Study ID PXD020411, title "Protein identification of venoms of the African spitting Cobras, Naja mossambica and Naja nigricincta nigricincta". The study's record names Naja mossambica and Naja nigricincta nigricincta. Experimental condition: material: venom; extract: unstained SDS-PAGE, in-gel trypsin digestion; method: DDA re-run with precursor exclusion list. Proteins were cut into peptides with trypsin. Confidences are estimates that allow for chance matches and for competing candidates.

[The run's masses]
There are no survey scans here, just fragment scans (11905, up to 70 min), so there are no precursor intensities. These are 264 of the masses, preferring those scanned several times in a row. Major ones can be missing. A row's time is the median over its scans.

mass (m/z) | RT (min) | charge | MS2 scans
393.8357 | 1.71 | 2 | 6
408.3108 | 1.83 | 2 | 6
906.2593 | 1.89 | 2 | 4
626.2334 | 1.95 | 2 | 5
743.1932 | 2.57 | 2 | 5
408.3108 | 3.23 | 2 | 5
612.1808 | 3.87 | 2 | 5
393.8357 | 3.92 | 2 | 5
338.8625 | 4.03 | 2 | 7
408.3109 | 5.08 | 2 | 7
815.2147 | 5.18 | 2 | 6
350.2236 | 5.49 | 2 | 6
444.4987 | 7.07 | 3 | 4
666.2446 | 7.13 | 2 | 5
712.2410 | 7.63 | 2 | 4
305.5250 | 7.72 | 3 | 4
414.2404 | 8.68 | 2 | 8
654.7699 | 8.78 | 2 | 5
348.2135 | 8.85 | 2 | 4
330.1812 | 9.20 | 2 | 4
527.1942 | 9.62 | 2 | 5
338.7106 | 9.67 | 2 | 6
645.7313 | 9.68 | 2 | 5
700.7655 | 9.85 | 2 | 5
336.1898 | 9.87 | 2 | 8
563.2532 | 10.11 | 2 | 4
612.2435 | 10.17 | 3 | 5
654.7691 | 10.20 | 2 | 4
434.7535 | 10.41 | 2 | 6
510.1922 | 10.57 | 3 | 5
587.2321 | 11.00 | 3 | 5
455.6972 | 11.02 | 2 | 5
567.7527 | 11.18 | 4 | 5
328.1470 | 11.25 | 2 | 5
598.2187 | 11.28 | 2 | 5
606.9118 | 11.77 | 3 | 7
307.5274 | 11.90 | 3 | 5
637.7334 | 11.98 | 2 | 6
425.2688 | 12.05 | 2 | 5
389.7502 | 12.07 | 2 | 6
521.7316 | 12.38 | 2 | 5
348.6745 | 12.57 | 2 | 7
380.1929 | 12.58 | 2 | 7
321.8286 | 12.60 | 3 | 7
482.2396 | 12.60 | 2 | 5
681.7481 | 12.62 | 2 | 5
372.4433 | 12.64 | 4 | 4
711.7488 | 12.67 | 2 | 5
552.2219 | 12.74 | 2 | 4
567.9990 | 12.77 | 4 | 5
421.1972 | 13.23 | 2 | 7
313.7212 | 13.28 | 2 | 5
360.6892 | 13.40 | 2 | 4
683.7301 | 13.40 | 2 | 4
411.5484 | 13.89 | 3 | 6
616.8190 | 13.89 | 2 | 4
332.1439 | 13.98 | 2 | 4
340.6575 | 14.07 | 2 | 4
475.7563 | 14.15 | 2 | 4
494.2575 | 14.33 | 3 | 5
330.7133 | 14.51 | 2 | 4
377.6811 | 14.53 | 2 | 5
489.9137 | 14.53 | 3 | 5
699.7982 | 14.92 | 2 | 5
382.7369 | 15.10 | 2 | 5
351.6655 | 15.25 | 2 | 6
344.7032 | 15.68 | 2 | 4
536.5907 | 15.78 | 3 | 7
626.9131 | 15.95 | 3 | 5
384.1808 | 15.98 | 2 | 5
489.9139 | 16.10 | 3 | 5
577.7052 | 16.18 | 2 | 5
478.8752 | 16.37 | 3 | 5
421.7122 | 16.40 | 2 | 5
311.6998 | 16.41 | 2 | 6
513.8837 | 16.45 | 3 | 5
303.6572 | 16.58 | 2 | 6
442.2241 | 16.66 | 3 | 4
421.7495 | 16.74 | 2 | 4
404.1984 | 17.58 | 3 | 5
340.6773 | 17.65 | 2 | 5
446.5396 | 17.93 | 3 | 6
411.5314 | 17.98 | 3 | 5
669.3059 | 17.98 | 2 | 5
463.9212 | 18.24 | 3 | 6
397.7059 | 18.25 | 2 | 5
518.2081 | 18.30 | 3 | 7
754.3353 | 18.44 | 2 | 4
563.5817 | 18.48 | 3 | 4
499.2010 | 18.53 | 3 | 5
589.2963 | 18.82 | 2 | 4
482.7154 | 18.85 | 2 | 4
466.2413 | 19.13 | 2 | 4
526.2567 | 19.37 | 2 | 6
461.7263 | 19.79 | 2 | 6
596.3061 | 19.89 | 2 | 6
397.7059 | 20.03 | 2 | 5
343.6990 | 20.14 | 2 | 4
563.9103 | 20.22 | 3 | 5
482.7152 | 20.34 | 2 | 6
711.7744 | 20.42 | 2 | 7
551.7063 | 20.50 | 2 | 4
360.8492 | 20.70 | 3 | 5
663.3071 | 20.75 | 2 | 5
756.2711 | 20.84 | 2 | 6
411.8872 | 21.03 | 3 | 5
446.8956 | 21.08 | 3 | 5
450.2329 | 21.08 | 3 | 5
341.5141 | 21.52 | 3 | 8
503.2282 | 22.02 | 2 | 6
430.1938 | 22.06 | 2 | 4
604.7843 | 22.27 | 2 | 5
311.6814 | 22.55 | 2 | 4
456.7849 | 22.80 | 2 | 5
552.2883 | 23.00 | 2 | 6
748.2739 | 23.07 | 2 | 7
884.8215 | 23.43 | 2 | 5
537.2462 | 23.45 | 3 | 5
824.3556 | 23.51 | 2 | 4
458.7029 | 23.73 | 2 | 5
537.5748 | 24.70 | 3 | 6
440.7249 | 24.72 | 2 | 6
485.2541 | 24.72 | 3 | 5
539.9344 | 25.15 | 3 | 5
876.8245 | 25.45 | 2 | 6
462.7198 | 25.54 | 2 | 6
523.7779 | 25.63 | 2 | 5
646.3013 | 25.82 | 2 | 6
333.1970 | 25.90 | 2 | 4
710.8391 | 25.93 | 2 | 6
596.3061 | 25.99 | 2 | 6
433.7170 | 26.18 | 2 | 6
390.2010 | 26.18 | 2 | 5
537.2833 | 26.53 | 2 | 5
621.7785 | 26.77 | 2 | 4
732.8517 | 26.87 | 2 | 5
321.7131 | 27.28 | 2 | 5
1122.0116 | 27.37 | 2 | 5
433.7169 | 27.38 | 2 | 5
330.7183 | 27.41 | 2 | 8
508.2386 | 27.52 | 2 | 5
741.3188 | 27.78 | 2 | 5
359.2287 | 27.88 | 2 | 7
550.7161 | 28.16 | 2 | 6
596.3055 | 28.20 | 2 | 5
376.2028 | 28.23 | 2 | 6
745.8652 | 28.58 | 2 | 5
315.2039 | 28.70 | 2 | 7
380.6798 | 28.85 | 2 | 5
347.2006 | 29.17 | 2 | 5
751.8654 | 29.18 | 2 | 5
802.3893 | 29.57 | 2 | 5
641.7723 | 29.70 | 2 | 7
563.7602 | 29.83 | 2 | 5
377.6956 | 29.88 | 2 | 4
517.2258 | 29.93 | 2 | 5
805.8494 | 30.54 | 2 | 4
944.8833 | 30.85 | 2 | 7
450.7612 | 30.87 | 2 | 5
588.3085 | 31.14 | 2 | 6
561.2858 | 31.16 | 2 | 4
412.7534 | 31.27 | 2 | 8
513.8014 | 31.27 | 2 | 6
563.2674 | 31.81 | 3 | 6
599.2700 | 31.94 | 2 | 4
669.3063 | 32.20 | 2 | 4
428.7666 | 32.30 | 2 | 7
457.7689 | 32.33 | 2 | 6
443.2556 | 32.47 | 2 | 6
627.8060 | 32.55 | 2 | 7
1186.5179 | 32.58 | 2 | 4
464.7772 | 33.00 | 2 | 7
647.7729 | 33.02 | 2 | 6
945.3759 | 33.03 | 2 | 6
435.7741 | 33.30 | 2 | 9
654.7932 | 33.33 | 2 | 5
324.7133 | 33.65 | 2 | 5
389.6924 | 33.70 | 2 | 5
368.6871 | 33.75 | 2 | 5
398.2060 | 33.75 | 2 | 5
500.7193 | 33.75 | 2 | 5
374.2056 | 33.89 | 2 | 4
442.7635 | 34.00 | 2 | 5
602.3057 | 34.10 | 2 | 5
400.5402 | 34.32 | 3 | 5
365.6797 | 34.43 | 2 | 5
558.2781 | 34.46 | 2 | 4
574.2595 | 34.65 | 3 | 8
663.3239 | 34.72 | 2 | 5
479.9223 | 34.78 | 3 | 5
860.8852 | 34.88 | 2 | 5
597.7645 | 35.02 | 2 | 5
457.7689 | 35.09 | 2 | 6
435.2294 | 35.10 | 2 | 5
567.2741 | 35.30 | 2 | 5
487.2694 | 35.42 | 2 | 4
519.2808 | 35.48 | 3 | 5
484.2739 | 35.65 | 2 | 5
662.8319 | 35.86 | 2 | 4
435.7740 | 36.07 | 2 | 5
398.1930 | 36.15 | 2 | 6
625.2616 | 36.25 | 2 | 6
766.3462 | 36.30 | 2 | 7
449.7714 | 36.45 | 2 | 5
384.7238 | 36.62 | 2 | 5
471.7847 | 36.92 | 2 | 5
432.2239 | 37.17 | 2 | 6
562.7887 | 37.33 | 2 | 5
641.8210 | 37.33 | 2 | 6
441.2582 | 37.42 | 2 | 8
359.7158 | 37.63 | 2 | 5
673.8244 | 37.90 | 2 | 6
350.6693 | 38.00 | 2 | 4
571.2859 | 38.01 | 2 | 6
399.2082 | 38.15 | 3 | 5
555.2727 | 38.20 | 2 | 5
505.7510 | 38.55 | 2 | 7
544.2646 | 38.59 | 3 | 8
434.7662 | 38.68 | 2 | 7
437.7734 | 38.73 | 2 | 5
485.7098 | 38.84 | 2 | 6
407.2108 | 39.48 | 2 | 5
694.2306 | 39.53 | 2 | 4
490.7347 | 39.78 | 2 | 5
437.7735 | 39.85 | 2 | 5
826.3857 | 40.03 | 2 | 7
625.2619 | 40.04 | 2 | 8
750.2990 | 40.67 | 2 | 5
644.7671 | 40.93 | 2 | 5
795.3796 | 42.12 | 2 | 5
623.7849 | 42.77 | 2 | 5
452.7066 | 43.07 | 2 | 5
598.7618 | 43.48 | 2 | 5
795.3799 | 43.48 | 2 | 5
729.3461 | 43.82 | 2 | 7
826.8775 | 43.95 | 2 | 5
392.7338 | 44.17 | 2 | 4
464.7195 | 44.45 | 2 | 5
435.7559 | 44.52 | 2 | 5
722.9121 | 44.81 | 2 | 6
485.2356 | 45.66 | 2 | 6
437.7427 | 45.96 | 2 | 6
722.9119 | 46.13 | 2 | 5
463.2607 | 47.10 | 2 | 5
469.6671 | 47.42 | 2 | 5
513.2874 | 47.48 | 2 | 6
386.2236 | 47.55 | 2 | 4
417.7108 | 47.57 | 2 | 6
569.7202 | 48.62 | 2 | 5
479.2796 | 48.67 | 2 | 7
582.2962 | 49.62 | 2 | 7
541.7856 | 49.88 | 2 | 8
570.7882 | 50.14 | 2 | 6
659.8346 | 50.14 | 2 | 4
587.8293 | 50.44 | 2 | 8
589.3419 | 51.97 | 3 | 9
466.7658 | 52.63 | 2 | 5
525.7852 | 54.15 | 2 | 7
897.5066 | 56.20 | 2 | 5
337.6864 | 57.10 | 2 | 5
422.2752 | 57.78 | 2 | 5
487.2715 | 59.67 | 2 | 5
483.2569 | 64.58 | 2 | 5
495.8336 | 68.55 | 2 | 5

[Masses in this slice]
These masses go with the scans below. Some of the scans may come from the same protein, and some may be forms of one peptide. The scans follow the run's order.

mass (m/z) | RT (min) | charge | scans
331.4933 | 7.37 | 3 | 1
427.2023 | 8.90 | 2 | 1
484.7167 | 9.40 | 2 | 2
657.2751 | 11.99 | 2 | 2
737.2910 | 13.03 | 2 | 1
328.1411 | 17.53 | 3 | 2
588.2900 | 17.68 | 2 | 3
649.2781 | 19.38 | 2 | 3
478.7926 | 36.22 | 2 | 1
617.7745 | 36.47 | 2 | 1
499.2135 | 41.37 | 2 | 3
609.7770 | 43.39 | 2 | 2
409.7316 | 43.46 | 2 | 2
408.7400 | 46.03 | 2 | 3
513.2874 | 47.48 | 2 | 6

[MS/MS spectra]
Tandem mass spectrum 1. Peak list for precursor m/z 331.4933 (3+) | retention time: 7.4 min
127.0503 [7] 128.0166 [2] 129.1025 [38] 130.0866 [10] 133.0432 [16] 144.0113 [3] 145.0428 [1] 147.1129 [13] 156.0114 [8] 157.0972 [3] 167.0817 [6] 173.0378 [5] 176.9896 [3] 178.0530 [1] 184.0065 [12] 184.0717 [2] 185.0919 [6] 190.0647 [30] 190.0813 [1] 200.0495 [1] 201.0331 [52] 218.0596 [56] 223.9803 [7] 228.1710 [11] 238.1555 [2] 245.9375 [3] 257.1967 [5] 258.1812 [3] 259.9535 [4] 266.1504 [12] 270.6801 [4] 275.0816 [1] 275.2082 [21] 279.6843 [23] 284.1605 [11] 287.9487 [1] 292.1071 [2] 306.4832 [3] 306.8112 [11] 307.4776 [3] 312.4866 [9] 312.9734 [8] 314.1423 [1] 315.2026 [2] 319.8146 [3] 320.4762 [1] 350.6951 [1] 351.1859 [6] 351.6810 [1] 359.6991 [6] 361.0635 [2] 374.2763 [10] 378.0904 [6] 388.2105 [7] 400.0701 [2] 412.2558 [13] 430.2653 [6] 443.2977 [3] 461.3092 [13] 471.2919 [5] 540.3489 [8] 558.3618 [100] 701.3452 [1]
Rank 1: GC(cam)GC(cam)PSVKK
Confidence: fair
Peaks accounted for: y1-H2O at 129.1025, y1-NH3 at 130.0866, imm C(cam) at 133.0432, y1 at 147.1129, int(PS-CO) at 157.0972, int(PS-H2O) at 167.0817, int(PS) at 185.0919, a2 at 190.0647, b2-H2O at 200.0495, b2 at 218.0596, int(VK) at 228.1710, y2-H2O at 257.1967, y2-NH3 at 258.1812, int(PSV-H2O) at 266.1504, y5-H2O++ at 270.6801, b3 at 275.0816, y2 at 275.2082, y5++ at 279.6843, int(PSV) at 284.1605, y8+++ at 312.4866, int(SVK) at 315.2026, y6-H2O++ at 350.6951, y6-NH3++ at 351.1859, y6++ at 359.6991, y3 at 374.2763, int(C(cam)GC(cam)) at 378.0904, y7++ at 388.2105, int(PSVK) at 412.2558, y4-H2O at 443.2977, y4 at 461.3092, y5-H2O at 540.3489, y5 at 558.3618

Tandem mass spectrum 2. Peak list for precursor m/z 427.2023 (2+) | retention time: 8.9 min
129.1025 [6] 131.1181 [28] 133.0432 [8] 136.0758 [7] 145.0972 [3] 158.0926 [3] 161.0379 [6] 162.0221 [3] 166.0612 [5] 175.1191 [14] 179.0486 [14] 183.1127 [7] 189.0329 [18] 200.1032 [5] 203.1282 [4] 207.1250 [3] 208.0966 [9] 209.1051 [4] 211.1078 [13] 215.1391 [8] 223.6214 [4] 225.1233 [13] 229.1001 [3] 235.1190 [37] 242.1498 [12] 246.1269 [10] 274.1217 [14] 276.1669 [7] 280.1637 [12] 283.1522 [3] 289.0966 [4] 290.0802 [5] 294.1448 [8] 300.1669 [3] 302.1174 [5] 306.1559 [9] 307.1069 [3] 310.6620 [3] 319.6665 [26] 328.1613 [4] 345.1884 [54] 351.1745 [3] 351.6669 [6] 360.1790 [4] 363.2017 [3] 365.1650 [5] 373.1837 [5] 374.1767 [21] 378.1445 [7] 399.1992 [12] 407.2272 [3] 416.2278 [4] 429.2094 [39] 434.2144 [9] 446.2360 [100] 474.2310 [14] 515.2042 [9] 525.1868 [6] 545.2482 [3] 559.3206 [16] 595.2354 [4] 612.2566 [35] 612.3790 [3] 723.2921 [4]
Rank 1: LQPHAQC(cam)
Confidence: good
Peaks accounted for: imm C(cam) at 133.0432, y1-H2O at 161.0379, y1 at 179.0486, b2-NH3 at 225.1233, b2 at 242.1498, y2-H2O at 289.0966, y2-NH3 at 290.0802, y2 at 307.1069, y3 at 378.1445, y4 at 515.2042, y5-NH3 at 595.2354, y5 at 612.2566, y6-NH3 at 723.2921

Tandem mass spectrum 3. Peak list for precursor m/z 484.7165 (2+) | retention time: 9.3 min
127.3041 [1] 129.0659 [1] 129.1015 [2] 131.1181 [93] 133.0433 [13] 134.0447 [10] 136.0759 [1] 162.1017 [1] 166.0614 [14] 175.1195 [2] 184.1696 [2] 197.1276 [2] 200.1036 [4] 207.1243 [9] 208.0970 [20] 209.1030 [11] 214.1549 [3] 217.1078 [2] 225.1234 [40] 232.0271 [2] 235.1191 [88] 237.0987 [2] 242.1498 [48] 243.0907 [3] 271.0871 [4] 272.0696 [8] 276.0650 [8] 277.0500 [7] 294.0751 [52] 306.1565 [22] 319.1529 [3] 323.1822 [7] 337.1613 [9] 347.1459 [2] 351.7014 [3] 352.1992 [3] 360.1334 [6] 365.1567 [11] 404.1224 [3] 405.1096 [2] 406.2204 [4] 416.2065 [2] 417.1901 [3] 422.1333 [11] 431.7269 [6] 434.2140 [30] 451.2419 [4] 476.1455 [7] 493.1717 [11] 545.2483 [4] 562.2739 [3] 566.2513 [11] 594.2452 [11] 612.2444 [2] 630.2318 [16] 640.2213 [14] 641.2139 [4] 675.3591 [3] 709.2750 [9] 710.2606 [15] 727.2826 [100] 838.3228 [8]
Relative to scan 2, this peptide measures about 115.03 Da heavier. Recurring here: scan 2's b2. Shifted by that mass: scan 2's y1 to 294.0751 (y2 here), y2 to 422.1333 (y3 here), y3 to 493.1717 (y4 here), y4 to 630.2318 (y5 here), y5 to 727.2826 (y6 here).
Rank 1: LQPHAQC(cam)D
Confidence: firm
Peaks accounted for: imm C(cam) at 133.0433, y1 at 134.0447, int(AQ) at 200.1036, int(PH-CO) at 207.1243, int(HA) at 209.1030, a2 at 214.1549, b2-NH3 at 225.1234, int(PH) at 235.1191, b2 at 242.1498, y2-H2O at 276.0650, y2 at 294.0751, int(PHA) at 306.1565, int(HAQ) at 337.1613, int(AQC(cam)) at 360.1334, y3-H2O at 404.1224, y3-NH3 at 405.1096, y3 at 422.1333, int(QPHA) at 434.2140, y4-NH3 at 476.1455, y4 at 493.1717, int(PHAQC(cam)) at 594.2452, y5 at 630.2318, b6 at 675.3591, y6-H2O at 709.2750, y6-NH3 at 710.2606, y6 at 727.2826

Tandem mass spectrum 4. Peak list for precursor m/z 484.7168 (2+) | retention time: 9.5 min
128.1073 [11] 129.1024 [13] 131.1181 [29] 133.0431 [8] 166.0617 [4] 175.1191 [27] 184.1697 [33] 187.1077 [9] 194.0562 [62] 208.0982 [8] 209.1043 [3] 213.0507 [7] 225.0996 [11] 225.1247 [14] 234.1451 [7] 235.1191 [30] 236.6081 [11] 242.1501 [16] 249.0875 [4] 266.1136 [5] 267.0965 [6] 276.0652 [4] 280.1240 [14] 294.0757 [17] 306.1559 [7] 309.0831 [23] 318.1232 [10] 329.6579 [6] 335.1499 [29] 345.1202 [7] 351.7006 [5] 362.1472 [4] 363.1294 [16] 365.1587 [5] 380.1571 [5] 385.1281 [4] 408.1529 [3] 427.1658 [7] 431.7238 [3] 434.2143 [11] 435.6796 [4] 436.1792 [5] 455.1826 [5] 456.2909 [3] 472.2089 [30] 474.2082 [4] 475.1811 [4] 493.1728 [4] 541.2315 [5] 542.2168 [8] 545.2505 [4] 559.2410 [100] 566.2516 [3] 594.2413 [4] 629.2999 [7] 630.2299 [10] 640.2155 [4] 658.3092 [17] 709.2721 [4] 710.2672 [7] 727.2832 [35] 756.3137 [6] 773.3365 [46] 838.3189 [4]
The same precursor as scan 3 and at about the same time. The peaks in common include scan 3's b2, y2, y4, y5 and y6.
Rank 1: LQPHAQC(cam)D
Confidence: fair
Peaks accounted for: imm C(cam) at 133.0431, b2-NH3 at 225.1247, b2 at 242.1501, y2-H2O at 276.0652, y2 at 294.0757, y4 at 493.1728, y5 at 630.2299, y6-H2O at 709.2721, y6 at 727.2832, y7-NH3 at 838.3189

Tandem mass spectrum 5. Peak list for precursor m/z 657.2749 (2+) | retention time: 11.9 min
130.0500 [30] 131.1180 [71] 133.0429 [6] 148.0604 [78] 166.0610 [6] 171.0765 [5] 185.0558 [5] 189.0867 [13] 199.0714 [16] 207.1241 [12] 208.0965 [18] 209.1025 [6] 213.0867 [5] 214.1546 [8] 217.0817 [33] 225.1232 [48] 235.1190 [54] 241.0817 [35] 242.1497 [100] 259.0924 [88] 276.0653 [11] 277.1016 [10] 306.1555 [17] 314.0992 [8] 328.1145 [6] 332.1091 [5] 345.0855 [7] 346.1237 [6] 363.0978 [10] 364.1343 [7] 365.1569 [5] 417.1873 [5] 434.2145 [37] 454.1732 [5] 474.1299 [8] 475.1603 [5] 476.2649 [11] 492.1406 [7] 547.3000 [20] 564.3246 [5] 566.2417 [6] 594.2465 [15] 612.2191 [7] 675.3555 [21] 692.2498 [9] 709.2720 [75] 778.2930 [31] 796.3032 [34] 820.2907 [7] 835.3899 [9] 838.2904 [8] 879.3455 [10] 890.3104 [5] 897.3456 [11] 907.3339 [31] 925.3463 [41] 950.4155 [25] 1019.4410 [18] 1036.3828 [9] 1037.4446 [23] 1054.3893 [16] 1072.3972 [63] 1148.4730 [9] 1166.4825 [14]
Compared with scan 3, the neutral mass is about 345.12 Da heavier. The peaks in common include that scan's b2 and b6. Shifted by that mass: scan 3's y4 to 838.2904 (y7 here), y6 to 1072.3972 (y9 here).
Rank 1: LQPHAQC(cam)DSEE
Confidence: firm
Peaks accounted for: y1-H2O at 130.0500, imm C(cam) at 133.0429, y1 at 148.0604, int(SE-CO) at 189.0867, int(SE-H2O) at 199.0714, int(PH-CO) at 207.1241, int(HA) at 209.1025, a2 at 214.1546, int(SE) at 217.0817, b2-NH3 at 225.1232, int(PH) at 235.1190, b2 at 242.1497, y2-H2O at 259.0924, int(C(cam)D) at 276.0653, y2 at 277.1016, int(PHA) at 306.1555, int(DSE-H2O) at 314.0992, int(DSE) at 332.1091, int(C(cam)DS-H2O) at 345.0855, y3-H2O at 346.1237, int(C(cam)DS) at 363.0978, y3 at 364.1343, int(QPHA) at 434.2145, int(AQC(cam)D) at 475.1603, b4 at 476.2649, int(C(cam)DSE) at 492.1406, b5 at 547.3000, int(PHAQC(cam)) at 594.2465, b6 at 675.3555, int(PHAQC(cam)D) at 709.2720, b7 at 835.3899, y7 at 838.2904, b8 at 950.4155, b9-H2O at 1019.4410, b9 at 1037.4446, y9-H2O at 1054.3893, y9 at 1072.3972, b10-H2O at 1148.4730, b10 at 1166.4825

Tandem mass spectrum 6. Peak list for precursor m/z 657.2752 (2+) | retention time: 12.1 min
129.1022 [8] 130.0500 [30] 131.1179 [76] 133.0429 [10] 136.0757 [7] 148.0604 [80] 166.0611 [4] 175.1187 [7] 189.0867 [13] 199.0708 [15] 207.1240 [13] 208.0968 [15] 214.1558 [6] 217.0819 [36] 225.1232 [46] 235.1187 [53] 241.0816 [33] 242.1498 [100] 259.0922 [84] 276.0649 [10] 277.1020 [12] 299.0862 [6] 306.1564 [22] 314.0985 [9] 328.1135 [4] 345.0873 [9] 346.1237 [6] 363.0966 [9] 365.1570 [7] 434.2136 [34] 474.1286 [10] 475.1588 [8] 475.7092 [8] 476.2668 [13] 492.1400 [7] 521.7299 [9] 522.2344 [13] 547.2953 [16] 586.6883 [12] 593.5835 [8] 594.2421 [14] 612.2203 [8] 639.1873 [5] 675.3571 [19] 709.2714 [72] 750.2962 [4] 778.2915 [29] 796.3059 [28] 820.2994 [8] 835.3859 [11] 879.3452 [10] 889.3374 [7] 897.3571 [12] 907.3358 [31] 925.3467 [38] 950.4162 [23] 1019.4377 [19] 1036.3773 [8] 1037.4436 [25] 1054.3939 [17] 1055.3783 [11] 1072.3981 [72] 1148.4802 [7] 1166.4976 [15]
The same precursor as scan 5 and at about the same time. Recurring here: that scan's b6, b7, b8, b9, b10, y1, y2 and y9.
Rank 1: LQPHAQC(cam)DSEE
Confidence: firm
Peaks accounted for: y1-H2O at 130.0500, imm C(cam) at 133.0429, y1 at 148.0604, int(SE-CO) at 189.0867, int(SE-H2O) at 199.0708, int(PH-CO) at 207.1240, a2 at 214.1558, int(SE) at 217.0819, b2-NH3 at 225.1232, int(PH) at 235.1187, b2 at 242.1498, y2-H2O at 259.0922, int(C(cam)D) at 276.0649, y2 at 277.1020, int(PHA) at 306.1564, int(C(cam)DS-H2O) at 345.0873, y3-H2O at 346.1237, int(C(cam)DS) at 363.0966, int(QPHA) at 434.2136, int(AQC(cam)D) at 475.1588, b8++ at 475.7092, b4 at 476.2668, int(C(cam)DSE) at 492.1400, b5 at 547.2953, int(PHAQC(cam)) at 594.2421, y5 at 639.1873, b6 at 675.3571, int(PHAQC(cam)D) at 709.2714, b7 at 835.3859, b8 at 950.4162, b9-H2O at 1019.4377, b9 at 1037.4436, y9-H2O at 1054.3939, y9-NH3 at 1055.3783, y9 at 1072.3981, b10-H2O at 1148.4802, b10 at 1166.4976

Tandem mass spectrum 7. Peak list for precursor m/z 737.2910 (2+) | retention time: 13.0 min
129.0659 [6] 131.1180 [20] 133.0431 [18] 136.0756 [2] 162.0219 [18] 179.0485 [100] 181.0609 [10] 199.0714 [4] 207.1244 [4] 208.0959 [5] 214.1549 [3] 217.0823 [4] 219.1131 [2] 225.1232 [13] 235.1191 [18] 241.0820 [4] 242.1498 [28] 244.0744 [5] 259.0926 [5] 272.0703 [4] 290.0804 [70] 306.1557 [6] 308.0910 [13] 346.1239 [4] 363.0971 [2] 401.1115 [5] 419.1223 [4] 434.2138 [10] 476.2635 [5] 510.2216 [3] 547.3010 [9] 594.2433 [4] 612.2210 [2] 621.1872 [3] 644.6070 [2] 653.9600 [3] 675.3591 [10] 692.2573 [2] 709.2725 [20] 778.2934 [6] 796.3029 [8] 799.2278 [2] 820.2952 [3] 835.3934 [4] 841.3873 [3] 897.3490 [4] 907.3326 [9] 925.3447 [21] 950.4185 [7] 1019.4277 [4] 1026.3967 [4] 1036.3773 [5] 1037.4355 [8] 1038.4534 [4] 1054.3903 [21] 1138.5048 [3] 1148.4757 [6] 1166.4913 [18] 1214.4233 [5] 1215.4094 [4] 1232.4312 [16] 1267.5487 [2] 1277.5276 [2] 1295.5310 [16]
Relative to scan 6, the neutral mass is about 160.03 Da heavier. Recurring here: that scan's b2, b4, b5, b6, b7, b8, b9 and b10. Shifted by that mass: that scan's y1 to 308.0910 (y2 here), y5 to 799.2278 (y6 here), y9 to 1232.4312 (y10 here).
Rank 1: LQPHAQC(cam)DSEEC(cam)
Confidence: firm
Peaks accounted for: imm C(cam) at 133.0431, y1 at 179.0485, int(SE-H2O) at 199.0714, int(PH-CO) at 207.1244, a2 at 214.1549, int(SE) at 217.0823, b2-NH3 at 225.1232, int(PH) at 235.1191, int(EE-H2O) at 241.0820, b2 at 242.1498, int(EE) at 259.0926, y2-H2O at 290.0804, int(PHA) at 306.1557, y2 at 308.0910, int(SEE) at 346.1239, int(C(cam)DS) at 363.0971, y3-H2O at 419.1223, int(QPHA) at 434.2138, b4 at 476.2635, b9-H2O++ at 510.2216, b5 at 547.3010, int(PHAQC(cam)) at 594.2433, y5-H2O at 621.1872, b6 at 675.3591, int(PHAQC(cam)D) at 709.2725, y6 at 799.2278, b7 at 835.3934, b8 at 950.4185, b9-H2O at 1019.4277, b9 at 1037.4355, b10-H2O at 1148.4757, b10 at 1166.4913, y10-H2O at 1214.4233, y10-NH3 at 1215.4094, y10 at 1232.4312, b11-H2O at 1277.5276, b11 at 1295.5310

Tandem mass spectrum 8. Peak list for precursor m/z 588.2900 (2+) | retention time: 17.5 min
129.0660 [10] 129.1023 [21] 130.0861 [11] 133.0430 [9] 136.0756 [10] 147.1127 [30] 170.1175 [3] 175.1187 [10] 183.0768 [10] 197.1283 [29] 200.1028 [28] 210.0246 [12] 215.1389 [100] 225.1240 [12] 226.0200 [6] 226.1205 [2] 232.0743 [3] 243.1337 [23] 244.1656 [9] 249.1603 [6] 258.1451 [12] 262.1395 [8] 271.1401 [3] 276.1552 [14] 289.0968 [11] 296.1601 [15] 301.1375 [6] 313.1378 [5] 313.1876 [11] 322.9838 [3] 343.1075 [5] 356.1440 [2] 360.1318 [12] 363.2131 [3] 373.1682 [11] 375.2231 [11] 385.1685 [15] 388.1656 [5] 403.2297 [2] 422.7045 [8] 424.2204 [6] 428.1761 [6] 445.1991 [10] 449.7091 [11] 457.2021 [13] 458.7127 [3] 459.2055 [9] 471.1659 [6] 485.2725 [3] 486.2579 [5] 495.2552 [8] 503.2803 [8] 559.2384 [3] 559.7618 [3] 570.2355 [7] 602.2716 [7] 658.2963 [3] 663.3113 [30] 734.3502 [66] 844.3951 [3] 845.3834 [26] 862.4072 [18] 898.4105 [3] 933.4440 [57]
Rank 1: EIAQAC(cam)QVEK
Confidence: firm
Peaks accounted for: y1-H2O at 129.1023, y1-NH3 at 130.0861, imm C(cam) at 133.0430, y1 at 147.1127, int(AQ) at 200.1028, a2 at 215.1389, b2-H2O at 225.1240, int(AC(cam)) at 232.0743, b2 at 243.1337, y2-H2O at 258.1451, int(AQA) at 271.1401, y2 at 276.1552, int(C(cam)Q) at 289.0968, b3-H2O at 296.1601, int(IAQ) at 313.1876, int(QAC(cam)) at 360.1318, y3 at 375.2231, int(C(cam)QV) at 388.1656, y7-H2O++ at 422.7045, b4-H2O at 424.2204, y8-NH3++ at 458.7127, y4-H2O at 485.2725, y4-NH3 at 486.2579, b5-H2O at 495.2552, y4 at 503.2803, y5 at 663.3113, y6 at 734.3502, y7-H2O at 844.3951, y7-NH3 at 845.3834, y7 at 862.4072, y8 at 933.4440

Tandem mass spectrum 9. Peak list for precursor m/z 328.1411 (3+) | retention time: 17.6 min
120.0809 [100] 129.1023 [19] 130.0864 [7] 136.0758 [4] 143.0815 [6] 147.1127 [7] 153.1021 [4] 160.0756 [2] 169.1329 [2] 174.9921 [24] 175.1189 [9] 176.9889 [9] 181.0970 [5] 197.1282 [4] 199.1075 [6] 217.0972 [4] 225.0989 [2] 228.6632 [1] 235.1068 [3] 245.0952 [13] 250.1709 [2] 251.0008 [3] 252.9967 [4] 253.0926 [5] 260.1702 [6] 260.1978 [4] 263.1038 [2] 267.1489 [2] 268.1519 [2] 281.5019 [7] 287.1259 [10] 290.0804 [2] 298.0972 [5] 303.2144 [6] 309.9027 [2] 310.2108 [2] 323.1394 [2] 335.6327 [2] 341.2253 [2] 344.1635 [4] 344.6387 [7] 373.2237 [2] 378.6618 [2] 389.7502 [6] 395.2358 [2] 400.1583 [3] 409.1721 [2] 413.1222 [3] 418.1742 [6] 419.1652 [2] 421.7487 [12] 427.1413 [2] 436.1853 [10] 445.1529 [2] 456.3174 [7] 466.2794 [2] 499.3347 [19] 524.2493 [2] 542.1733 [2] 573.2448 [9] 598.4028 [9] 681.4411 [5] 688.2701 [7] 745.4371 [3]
Rank 1: FFDHC(cam)EK
Confidence: firm
Peaks accounted for: imm F at 120.0809, y1-H2O at 129.1023, y1-NH3 at 130.0864, y1 at 147.1127, int(DH-CO) at 225.0989, int(FD-CO) at 235.1068, int(DH) at 253.0926, int(FD) at 263.1038, a2 at 267.1489, y4++ at 287.1259, int(C(cam)E) at 290.0804, int(HC(cam)) at 298.0972, y5-H2O++ at 335.6327, y5++ at 344.6387, int(FDH) at 400.1583, y6-H2O++ at 409.1721, int(DHC(cam)) at 413.1222, y6++ at 418.1742, int(HC(cam)E) at 427.1413, y3 at 436.1853, y4 at 573.2448, y5 at 688.2701

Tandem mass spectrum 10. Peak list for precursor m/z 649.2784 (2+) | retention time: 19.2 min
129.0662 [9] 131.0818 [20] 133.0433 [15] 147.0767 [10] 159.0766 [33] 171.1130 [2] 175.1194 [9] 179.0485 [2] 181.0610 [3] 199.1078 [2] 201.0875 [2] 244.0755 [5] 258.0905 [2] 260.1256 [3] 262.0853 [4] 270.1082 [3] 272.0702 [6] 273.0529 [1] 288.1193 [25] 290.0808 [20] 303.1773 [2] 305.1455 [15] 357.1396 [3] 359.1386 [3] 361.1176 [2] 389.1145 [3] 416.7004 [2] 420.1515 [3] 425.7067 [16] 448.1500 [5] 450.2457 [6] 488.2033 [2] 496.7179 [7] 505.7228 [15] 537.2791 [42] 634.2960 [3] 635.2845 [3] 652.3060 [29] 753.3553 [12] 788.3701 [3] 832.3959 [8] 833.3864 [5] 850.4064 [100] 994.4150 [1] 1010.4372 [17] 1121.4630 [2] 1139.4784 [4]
Rank 1: SAEC(cam)PTDSFQR
Confidence: firm
Peaks accounted for: a2 at 131.0818, imm C(cam) at 133.0433, b2 at 159.0766, int(PT-CO) at 171.1130, y1 at 175.1194, int(PT) at 199.1078, int(AE) at 201.0875, int(C(cam)P) at 258.0905, a3 at 260.1256, int(EC(cam)-CO) at 262.0853, b3-H2O at 270.1082, int(EC(cam)-H2O) at 272.0702, b3 at 288.1193, int(EC(cam)) at 290.0808, y2 at 303.1773, int(C(cam)PT) at 359.1386, int(AEC(cam)) at 361.1176, y7-H2O++ at 416.7004, y7++ at 425.7067, b4 at 448.1500, y3 at 450.2457, y8-H2O++ at 496.7179, y8++ at 505.7228, y4 at 537.2791, y5-H2O at 634.2960, y5-NH3 at 635.2845, y5 at 652.3060, y6 at 753.3553, y7-H2O at 832.3959, y7-NH3 at 833.3864, y7 at 850.4064, y8 at 1010.4372, y9-H2O at 1121.4630, y9 at 1139.4784

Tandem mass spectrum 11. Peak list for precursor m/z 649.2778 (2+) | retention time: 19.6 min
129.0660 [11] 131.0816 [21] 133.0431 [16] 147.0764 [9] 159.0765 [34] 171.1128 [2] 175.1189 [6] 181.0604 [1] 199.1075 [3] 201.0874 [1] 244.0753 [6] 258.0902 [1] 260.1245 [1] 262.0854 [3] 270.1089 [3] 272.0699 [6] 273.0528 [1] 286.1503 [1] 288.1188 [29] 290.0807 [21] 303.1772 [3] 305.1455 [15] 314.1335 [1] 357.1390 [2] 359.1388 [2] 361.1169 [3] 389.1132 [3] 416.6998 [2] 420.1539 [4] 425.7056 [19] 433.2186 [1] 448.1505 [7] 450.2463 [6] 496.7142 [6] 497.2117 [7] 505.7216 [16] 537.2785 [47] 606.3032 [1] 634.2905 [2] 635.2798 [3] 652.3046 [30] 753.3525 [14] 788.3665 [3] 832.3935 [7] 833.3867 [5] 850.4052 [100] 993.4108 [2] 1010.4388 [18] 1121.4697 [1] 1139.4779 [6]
The same precursor as scan 10 and at about the same time. Recurring here: that scan's y4, y5, y6, y7, y7++, y8, y8++ and y9.
Rank 1: SAEC(cam)PTDSFQR
Confidence: firm
Peaks accounted for: a2 at 131.0816, imm C(cam) at 133.0431, b2 at 159.0765, int(PT-CO) at 171.1128, y1 at 175.1189, int(PT) at 199.1075, int(AE) at 201.0874, int(C(cam)P) at 258.0902, a3 at 260.1245, int(EC(cam)-CO) at 262.0854, b3-H2O at 270.1089, int(EC(cam)-H2O) at 272.0699, y2-NH3 at 286.1503, b3 at 288.1188, int(EC(cam)) at 290.0807, y2 at 303.1772, int(PTD) at 314.1335, int(C(cam)PT) at 359.1388, int(AEC(cam)) at 361.1169, y7-H2O++ at 416.6998, a4 at 420.1539, y7++ at 425.7056, y3-NH3 at 433.2186, b4 at 448.1505, y3 at 450.2463, y8-H2O++ at 496.7142, y8-NH3++ at 497.2117, y8++ at 505.7216, y4 at 537.2785, y5-H2O at 634.2905, y5-NH3 at 635.2798, y5 at 652.3046, y6 at 753.3525, y7-H2O at 832.3935, y7-NH3 at 833.3867, y7 at 850.4052, y8-NH3 at 993.4108, y8 at 1010.4388, y9-H2O at 1121.4697, y9 at 1139.4779

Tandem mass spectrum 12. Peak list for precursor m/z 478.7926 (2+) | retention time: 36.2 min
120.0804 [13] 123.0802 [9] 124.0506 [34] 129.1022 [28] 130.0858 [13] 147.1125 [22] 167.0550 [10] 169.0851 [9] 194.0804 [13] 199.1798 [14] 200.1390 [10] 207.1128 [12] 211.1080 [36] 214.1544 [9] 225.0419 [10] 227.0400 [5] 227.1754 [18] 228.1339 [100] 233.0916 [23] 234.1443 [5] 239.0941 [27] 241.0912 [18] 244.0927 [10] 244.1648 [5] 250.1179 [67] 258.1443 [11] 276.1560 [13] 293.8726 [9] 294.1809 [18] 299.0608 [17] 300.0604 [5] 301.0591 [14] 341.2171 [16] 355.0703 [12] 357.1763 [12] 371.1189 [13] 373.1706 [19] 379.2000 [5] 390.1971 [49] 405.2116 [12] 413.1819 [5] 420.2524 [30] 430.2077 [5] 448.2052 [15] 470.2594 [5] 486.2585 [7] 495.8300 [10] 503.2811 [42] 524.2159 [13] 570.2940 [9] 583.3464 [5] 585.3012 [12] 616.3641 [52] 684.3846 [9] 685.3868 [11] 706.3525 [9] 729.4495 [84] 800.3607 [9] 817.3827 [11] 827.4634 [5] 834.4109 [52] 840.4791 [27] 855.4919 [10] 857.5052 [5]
Rank 1: VQILLNEK
Confidence: firm
Peaks accounted for: y1-H2O at 129.1022, y1-NH3 at 130.0858, y1 at 147.1125, int(IL-CO) at 199.1798, a2 at 200.1390, b2-NH3 at 211.1080, int(IL) at 227.1754, b2 at 228.1339, int(NE) at 244.0927, y2-H2O at 258.1443, y2 at 276.1560, b3 at 341.2171, int(LNE) at 357.1763, y3-NH3 at 373.1706, y3 at 390.1971, y7-H2O++ at 420.2524, int(LLNE) at 470.2594, y4-NH3 at 486.2585, y4 at 503.2811, y5 at 616.3641, y6 at 729.4495, y7-NH3 at 840.4791, y7 at 857.5052

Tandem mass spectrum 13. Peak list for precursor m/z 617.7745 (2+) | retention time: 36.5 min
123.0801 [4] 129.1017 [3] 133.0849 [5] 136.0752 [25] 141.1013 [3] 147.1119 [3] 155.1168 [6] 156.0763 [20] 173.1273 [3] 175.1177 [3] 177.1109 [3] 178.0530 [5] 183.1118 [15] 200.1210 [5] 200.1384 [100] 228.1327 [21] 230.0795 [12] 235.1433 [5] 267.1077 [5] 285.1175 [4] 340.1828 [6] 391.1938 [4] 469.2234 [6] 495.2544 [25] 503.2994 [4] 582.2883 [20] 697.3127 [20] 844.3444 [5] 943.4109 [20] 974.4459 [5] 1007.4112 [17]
Rank 1: NIYM(ox)DSPLEH
Confidence: firm
Peaks accounted for: imm Y at 136.0752, y1 at 156.0763, a2 at 200.1384, b2 at 228.1327, y2-H2O at 267.1077, y2 at 285.1175, int(PLE) at 340.1828, b3 at 391.1938, y4 at 495.2544, y5 at 582.2883, y6 at 697.3127, y7 at 844.3444, y8-CH4SO at 943.4109, y8 at 1007.4112

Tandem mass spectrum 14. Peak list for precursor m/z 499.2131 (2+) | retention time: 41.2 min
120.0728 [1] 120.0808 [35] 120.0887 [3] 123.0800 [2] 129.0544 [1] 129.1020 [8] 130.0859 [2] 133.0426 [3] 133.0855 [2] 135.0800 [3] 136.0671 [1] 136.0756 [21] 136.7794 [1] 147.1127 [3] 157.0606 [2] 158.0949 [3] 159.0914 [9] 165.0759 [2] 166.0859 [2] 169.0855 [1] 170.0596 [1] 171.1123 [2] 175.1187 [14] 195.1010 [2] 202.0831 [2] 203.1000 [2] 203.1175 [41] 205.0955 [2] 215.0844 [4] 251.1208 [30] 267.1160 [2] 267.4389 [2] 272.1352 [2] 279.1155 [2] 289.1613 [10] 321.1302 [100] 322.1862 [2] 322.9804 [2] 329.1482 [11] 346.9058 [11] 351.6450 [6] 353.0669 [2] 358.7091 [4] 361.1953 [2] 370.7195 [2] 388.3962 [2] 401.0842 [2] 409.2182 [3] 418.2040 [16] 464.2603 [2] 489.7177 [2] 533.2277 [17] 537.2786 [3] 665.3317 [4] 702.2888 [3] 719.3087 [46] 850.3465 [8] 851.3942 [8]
Rank 1: FMWDENR
Confidence: firm
Peaks accounted for: imm F at 120.0808, imm W at 159.0914, y1 at 175.1187, a2 at 251.1208, y4++ at 267.1160, y2-NH3 at 272.1352, b2 at 279.1155, y2 at 289.1613, y5-NH3++ at 351.6450, y3 at 418.2040, y4 at 533.2277, y5-NH3 at 702.2888, y5 at 719.3087, y6 at 850.3465

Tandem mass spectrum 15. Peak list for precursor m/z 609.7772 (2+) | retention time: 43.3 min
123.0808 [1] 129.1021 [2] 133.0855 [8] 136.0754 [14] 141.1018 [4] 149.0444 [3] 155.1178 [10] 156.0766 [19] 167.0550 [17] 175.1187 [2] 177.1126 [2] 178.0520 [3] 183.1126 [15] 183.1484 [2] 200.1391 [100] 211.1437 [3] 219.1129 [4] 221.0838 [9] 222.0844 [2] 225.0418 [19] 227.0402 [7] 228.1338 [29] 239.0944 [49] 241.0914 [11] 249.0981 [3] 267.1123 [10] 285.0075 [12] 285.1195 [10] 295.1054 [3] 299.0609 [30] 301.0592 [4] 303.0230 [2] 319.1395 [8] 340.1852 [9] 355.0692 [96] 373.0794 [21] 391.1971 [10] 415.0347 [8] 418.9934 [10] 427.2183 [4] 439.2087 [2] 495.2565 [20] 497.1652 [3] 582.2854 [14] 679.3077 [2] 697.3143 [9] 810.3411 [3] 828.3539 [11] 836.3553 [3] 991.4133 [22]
Compared with scan 13, the neutral mass is about 15.99 Da lighter. The peaks in common include scan 13's b2, b3, y1, y2, y4, y5 and y6. Moved by the same mass: that scan's y7 to 828.3539, y8 to 991.4133.
Rank 1: NIYMDSPLEH
Confidence: firm
Peaks accounted for: imm Y at 136.0754, y1 at 156.0766, int(PL-CO) at 183.1484, a2 at 200.1391, int(PL) at 211.1437, b2 at 228.1338, y2 at 285.1195, int(PLE) at 340.1852, b3 at 391.1971, int(SPLE) at 427.2183, y4 at 495.2565, y5 at 582.2854, y6-H2O at 679.3077, y6 at 697.3143, y7-H2O at 810.3411, y7 at 828.3539, y8 at 991.4133

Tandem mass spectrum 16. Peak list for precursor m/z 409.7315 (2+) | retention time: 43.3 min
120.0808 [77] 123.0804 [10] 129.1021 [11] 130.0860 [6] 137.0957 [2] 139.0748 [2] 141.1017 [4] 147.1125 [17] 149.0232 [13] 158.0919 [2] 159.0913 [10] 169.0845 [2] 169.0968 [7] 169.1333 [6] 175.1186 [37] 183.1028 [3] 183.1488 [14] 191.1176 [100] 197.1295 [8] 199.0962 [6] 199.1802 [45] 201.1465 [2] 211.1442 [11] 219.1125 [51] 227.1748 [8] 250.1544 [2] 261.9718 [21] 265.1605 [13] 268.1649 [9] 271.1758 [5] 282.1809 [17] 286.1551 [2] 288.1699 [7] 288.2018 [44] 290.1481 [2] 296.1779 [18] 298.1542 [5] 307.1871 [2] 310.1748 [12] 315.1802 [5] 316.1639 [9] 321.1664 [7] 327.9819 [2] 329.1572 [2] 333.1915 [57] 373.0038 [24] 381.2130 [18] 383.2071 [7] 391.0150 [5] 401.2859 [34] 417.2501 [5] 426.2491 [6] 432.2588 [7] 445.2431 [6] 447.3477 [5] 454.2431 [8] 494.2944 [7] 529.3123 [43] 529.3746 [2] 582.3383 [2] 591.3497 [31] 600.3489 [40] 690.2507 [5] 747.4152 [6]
Rank 1: AFAPVWK
Confidence: firm
Peaks accounted for: imm F at 120.0808, y1-H2O at 129.1021, y1-NH3 at 130.0860, int(AP-CO) at 141.1017, y1 at 147.1125, imm W at 159.0913, int(AP) at 169.0968, int(PV-CO) at 169.1333, a2 at 191.1176, int(PV) at 197.1295, b2 at 219.1125, y4++ at 265.1605, int(APV) at 268.1649, int(VW) at 286.1551, b3 at 290.1481, y2-H2O at 315.1802, y2-NH3 at 316.1639, y2 at 333.1915, int(PVW) at 383.2071, y3 at 432.2588, int(APVW) at 454.2431, y4 at 529.3123, y5 at 600.3489, y6 at 747.4152

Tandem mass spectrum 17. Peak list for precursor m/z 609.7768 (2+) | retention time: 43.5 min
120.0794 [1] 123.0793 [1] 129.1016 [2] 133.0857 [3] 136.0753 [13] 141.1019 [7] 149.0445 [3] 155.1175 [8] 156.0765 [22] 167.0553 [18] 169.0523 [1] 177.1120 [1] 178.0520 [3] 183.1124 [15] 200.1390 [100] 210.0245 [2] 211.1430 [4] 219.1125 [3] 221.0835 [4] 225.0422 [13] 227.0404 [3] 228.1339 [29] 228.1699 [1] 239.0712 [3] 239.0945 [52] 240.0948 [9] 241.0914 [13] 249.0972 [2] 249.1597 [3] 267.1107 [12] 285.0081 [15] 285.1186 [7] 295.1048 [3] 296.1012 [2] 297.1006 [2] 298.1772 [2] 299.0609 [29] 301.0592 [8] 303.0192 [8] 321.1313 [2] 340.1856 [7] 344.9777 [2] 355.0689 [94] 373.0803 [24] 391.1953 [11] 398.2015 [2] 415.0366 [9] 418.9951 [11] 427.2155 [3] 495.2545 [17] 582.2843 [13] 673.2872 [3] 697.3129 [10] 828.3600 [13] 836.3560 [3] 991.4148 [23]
Same precursor as scan 15 and at about the same time. Shared peaks include that scan's b3, y1, y2, y4, y5, y6, y7 and y8.
Rank 1: NIYMDSPLEH
Confidence: firm
Peaks accounted for: imm Y at 136.0753, y1 at 156.0765, a2 at 200.1390, int(PL) at 211.1430, b2 at 228.1339, y2-H2O at 267.1107, y2 at 285.1186, int(SPL) at 298.1772, int(PLE) at 340.1856, b3 at 391.1953, y3 at 398.2015, int(SPLE) at 427.2155, y4 at 495.2545, y5 at 582.2843, y6 at 697.3129, y7 at 828.3600, y8 at 991.4148

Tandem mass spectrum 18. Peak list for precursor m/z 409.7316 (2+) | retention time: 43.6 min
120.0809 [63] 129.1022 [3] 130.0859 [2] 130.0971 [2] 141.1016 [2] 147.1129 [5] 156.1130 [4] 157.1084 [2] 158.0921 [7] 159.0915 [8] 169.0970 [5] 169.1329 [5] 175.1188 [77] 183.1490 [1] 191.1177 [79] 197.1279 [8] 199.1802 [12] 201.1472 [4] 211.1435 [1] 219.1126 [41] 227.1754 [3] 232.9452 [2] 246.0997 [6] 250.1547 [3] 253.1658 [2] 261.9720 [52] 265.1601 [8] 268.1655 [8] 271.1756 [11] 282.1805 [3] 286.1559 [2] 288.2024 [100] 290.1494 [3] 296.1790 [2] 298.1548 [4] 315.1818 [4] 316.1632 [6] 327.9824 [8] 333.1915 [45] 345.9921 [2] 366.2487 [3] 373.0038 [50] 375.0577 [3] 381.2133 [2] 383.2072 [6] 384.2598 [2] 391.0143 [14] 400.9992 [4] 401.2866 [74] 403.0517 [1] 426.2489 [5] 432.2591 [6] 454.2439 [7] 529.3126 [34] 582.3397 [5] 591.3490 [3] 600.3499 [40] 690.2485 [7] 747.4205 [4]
The same precursor as scan 16 and at about the same time. The peaks in common include that scan's b3, y1, y2, y3, y4, y4++, y5 and y6.
Rank 1: AFAPVWK
Confidence: firm
Peaks accounted for: imm F at 120.0809, y1-H2O at 129.1022, y1-NH3 at 130.0859, y1 at 147.1129, imm W at 159.0915, a2 at 191.1177, b2 at 219.1126, y4++ at 265.1601, int(APV) at 268.1655, b3 at 290.1494, y2-H2O at 315.1818, y2-NH3 at 316.1632, y2 at 333.1915, int(PVW) at 383.2072, y3 at 432.2591, int(APVW) at 454.2439, y4 at 529.3126, y5 at 600.3499, y6 at 747.4205

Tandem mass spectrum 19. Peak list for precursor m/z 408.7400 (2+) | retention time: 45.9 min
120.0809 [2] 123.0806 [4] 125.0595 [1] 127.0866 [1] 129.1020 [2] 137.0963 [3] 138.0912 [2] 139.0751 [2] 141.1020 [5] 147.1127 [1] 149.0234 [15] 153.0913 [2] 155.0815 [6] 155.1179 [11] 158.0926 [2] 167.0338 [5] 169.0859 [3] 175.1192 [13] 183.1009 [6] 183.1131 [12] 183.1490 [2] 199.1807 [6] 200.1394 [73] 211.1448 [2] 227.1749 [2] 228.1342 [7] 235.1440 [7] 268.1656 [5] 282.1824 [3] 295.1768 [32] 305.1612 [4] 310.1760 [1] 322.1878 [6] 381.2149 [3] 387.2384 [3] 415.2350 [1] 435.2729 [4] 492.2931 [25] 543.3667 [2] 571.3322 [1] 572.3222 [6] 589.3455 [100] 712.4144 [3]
Rank 1: NLPGIFR
Confidence: firm
Peaks accounted for: imm F at 120.0809, int(PG-CO) at 127.0866, int(PG) at 155.0815, y1-NH3 at 158.0926, y1 at 175.1192, int(LP-CO) at 183.1490, a2 at 200.1394, int(LP) at 211.1448, b2 at 228.1342, int(LPG) at 268.1656, y5++ at 295.1768, y2-NH3 at 305.1612, y2 at 322.1878, int(PGIF) at 415.2350, y3 at 435.2729, y4 at 492.2931, y5-NH3 at 572.3222, y5 at 589.3455

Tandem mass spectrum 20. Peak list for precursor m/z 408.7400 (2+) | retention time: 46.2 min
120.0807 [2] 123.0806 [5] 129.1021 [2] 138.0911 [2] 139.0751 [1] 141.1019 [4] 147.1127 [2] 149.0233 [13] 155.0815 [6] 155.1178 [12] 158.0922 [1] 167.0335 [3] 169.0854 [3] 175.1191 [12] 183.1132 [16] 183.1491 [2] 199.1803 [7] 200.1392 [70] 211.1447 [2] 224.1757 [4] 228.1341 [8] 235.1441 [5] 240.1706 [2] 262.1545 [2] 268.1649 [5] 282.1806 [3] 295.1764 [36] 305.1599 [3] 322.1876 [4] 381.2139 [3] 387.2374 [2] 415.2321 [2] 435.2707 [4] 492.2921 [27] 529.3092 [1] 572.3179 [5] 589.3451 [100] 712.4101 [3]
The same precursor as scan 19 and at about the same time. Shared peaks include that scan's b2, y1, y2, y3, y4, y5 and y5++.
Rank 1: NLPGIFR
Confidence: firm
Peaks accounted for: imm F at 120.0807, int(PG) at 155.0815, y1-NH3 at 158.0922, y1 at 175.1191, int(LP-CO) at 183.1491, a2 at 200.1392, int(LP) at 211.1447, b2 at 228.1341, int(LPG) at 268.1649, y5++ at 295.1764, y2-NH3 at 305.1599, y2 at 322.1876, int(PGIF) at 415.2321, y3 at 435.2707, y4 at 492.2921, y5-NH3 at 572.3179, y5 at 589.3451

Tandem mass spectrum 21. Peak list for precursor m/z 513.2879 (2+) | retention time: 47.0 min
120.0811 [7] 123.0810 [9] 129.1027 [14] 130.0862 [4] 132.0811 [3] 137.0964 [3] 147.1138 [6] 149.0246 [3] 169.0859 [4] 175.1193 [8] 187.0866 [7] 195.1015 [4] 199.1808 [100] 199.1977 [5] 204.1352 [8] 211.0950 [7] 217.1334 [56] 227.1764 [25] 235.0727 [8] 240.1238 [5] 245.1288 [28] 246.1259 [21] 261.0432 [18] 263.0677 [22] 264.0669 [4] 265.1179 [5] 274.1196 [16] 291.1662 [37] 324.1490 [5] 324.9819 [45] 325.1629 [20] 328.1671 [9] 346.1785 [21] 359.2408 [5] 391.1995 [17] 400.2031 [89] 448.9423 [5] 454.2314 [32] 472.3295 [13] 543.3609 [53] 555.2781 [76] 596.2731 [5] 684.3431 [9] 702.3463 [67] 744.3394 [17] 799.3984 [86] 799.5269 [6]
Rank 1: LLPFTYSGK
Confidence: firm
Peaks accounted for: imm F at 120.0811, y1-H2O at 129.1027, y1-NH3 at 130.0862, y1 at 147.1138, a2 at 199.1808, y2 at 204.1352, int(PF-CO) at 217.1334, b2 at 227.1764, int(PF) at 245.1288, int(TY) at 265.1179, y3 at 291.1662, int(PFT-H2O) at 328.1671, int(PFT) at 346.1785, y7-H2O++ at 391.1995, y7++ at 400.2031, y4 at 454.2314, y5 at 555.2781, int(PFTYS) at 596.2731, y6-H2O at 684.3431, y6 at 702.3463, y7 at 799.3984

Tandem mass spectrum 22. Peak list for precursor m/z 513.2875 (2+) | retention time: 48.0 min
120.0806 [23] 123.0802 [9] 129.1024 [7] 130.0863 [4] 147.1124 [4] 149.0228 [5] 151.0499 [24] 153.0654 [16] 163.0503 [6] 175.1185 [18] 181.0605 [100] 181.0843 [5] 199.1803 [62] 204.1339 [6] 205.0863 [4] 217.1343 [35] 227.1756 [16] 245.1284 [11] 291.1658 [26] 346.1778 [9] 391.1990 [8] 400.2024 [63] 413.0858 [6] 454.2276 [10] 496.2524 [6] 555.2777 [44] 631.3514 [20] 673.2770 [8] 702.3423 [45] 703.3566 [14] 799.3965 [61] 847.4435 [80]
Same precursor as scan 21. Recurring here: scan 21's y1, y2, y3, y4, y5, y6, y7 and y7++.
Rank 1: LLPFTYSGK
Confidence: firm
Peaks accounted for: imm F at 120.0806, y1-H2O at 129.1024, y1-NH3 at 130.0863, y1 at 147.1124, a2 at 199.1803, y2 at 204.1339, int(PF-CO) at 217.1343, b2 at 227.1756, int(PF) at 245.1284, y3 at 291.1658, int(PFT) at 346.1778, y7-H2O++ at 391.1990, y7++ at 400.2024, y4 at 454.2276, y5 at 555.2777, y6 at 702.3423, y7 at 799.3965

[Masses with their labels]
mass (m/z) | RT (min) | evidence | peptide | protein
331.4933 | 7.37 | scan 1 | GC(cam)GC(cam)PSVKK (uncertain) | -
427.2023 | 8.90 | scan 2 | LQPHAQC(cam) | Uncharacterized protein (A0A8C6XIZ9)
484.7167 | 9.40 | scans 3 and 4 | LQPHAQC(cam)D | Uncharacterized protein (A0A8C6XIZ9)
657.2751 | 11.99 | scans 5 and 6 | LQPHAQC(cam)DSEE | Uncharacterized protein (A0A8C6XIZ9)
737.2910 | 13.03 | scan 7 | LQPHAQC(cam)DSEEC(cam) | Uncharacterized protein (A0A8C6XIZ9)
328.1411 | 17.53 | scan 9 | FFDHC(cam)EK | MINPP1
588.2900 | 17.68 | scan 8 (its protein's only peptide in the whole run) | EIAQAC(cam)QVEK | IFI30 (rests on one peptide)
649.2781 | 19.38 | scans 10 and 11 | SAEC(cam)PTDSFQR | Uncharacterized protein (A0A8C6XIZ9)
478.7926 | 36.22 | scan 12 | VQILLNEK | MINPP1
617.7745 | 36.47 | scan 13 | NIYM(ox)DSPLEH | QSOX1
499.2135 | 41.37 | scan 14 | FMWDENR | QSOX1
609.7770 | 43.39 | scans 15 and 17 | NIYMDSPLEH | QSOX1
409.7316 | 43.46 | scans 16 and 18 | AFAPVWK | QSOX1
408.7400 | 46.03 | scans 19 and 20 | NLPGIFR | QSOX1
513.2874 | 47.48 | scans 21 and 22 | LLPFTYSGK | MINPP1

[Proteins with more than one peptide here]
- Scans 2, 3, 5, 6, 7, 10 and 11: 5 peptides of Uncharacterized protein (A0A8C6XIZ9, Naja naja). These scans cover residues 440-451 and 481-491 of its 611 residues. Scan 4 may belong here too.
- Scans 9, 12, 21 and 22: 3 peptides of Multiple inositol polyphosphate phosphatase 1 (MINPP1, A0A8C6Y9T7, Naja naja). These scans cover residues 285-291 and 491-507 of its 545 residues.
- Scans 13, 14, 15, 16, 17, 18, 19 and 20: 4 peptides of Sulfhydryl oxidase (QSOX1, A0A8C6Y4V2, Naja naja). These scans cover residues 79-85, 270-276, 530-536 and 549-558 of its 771 residues.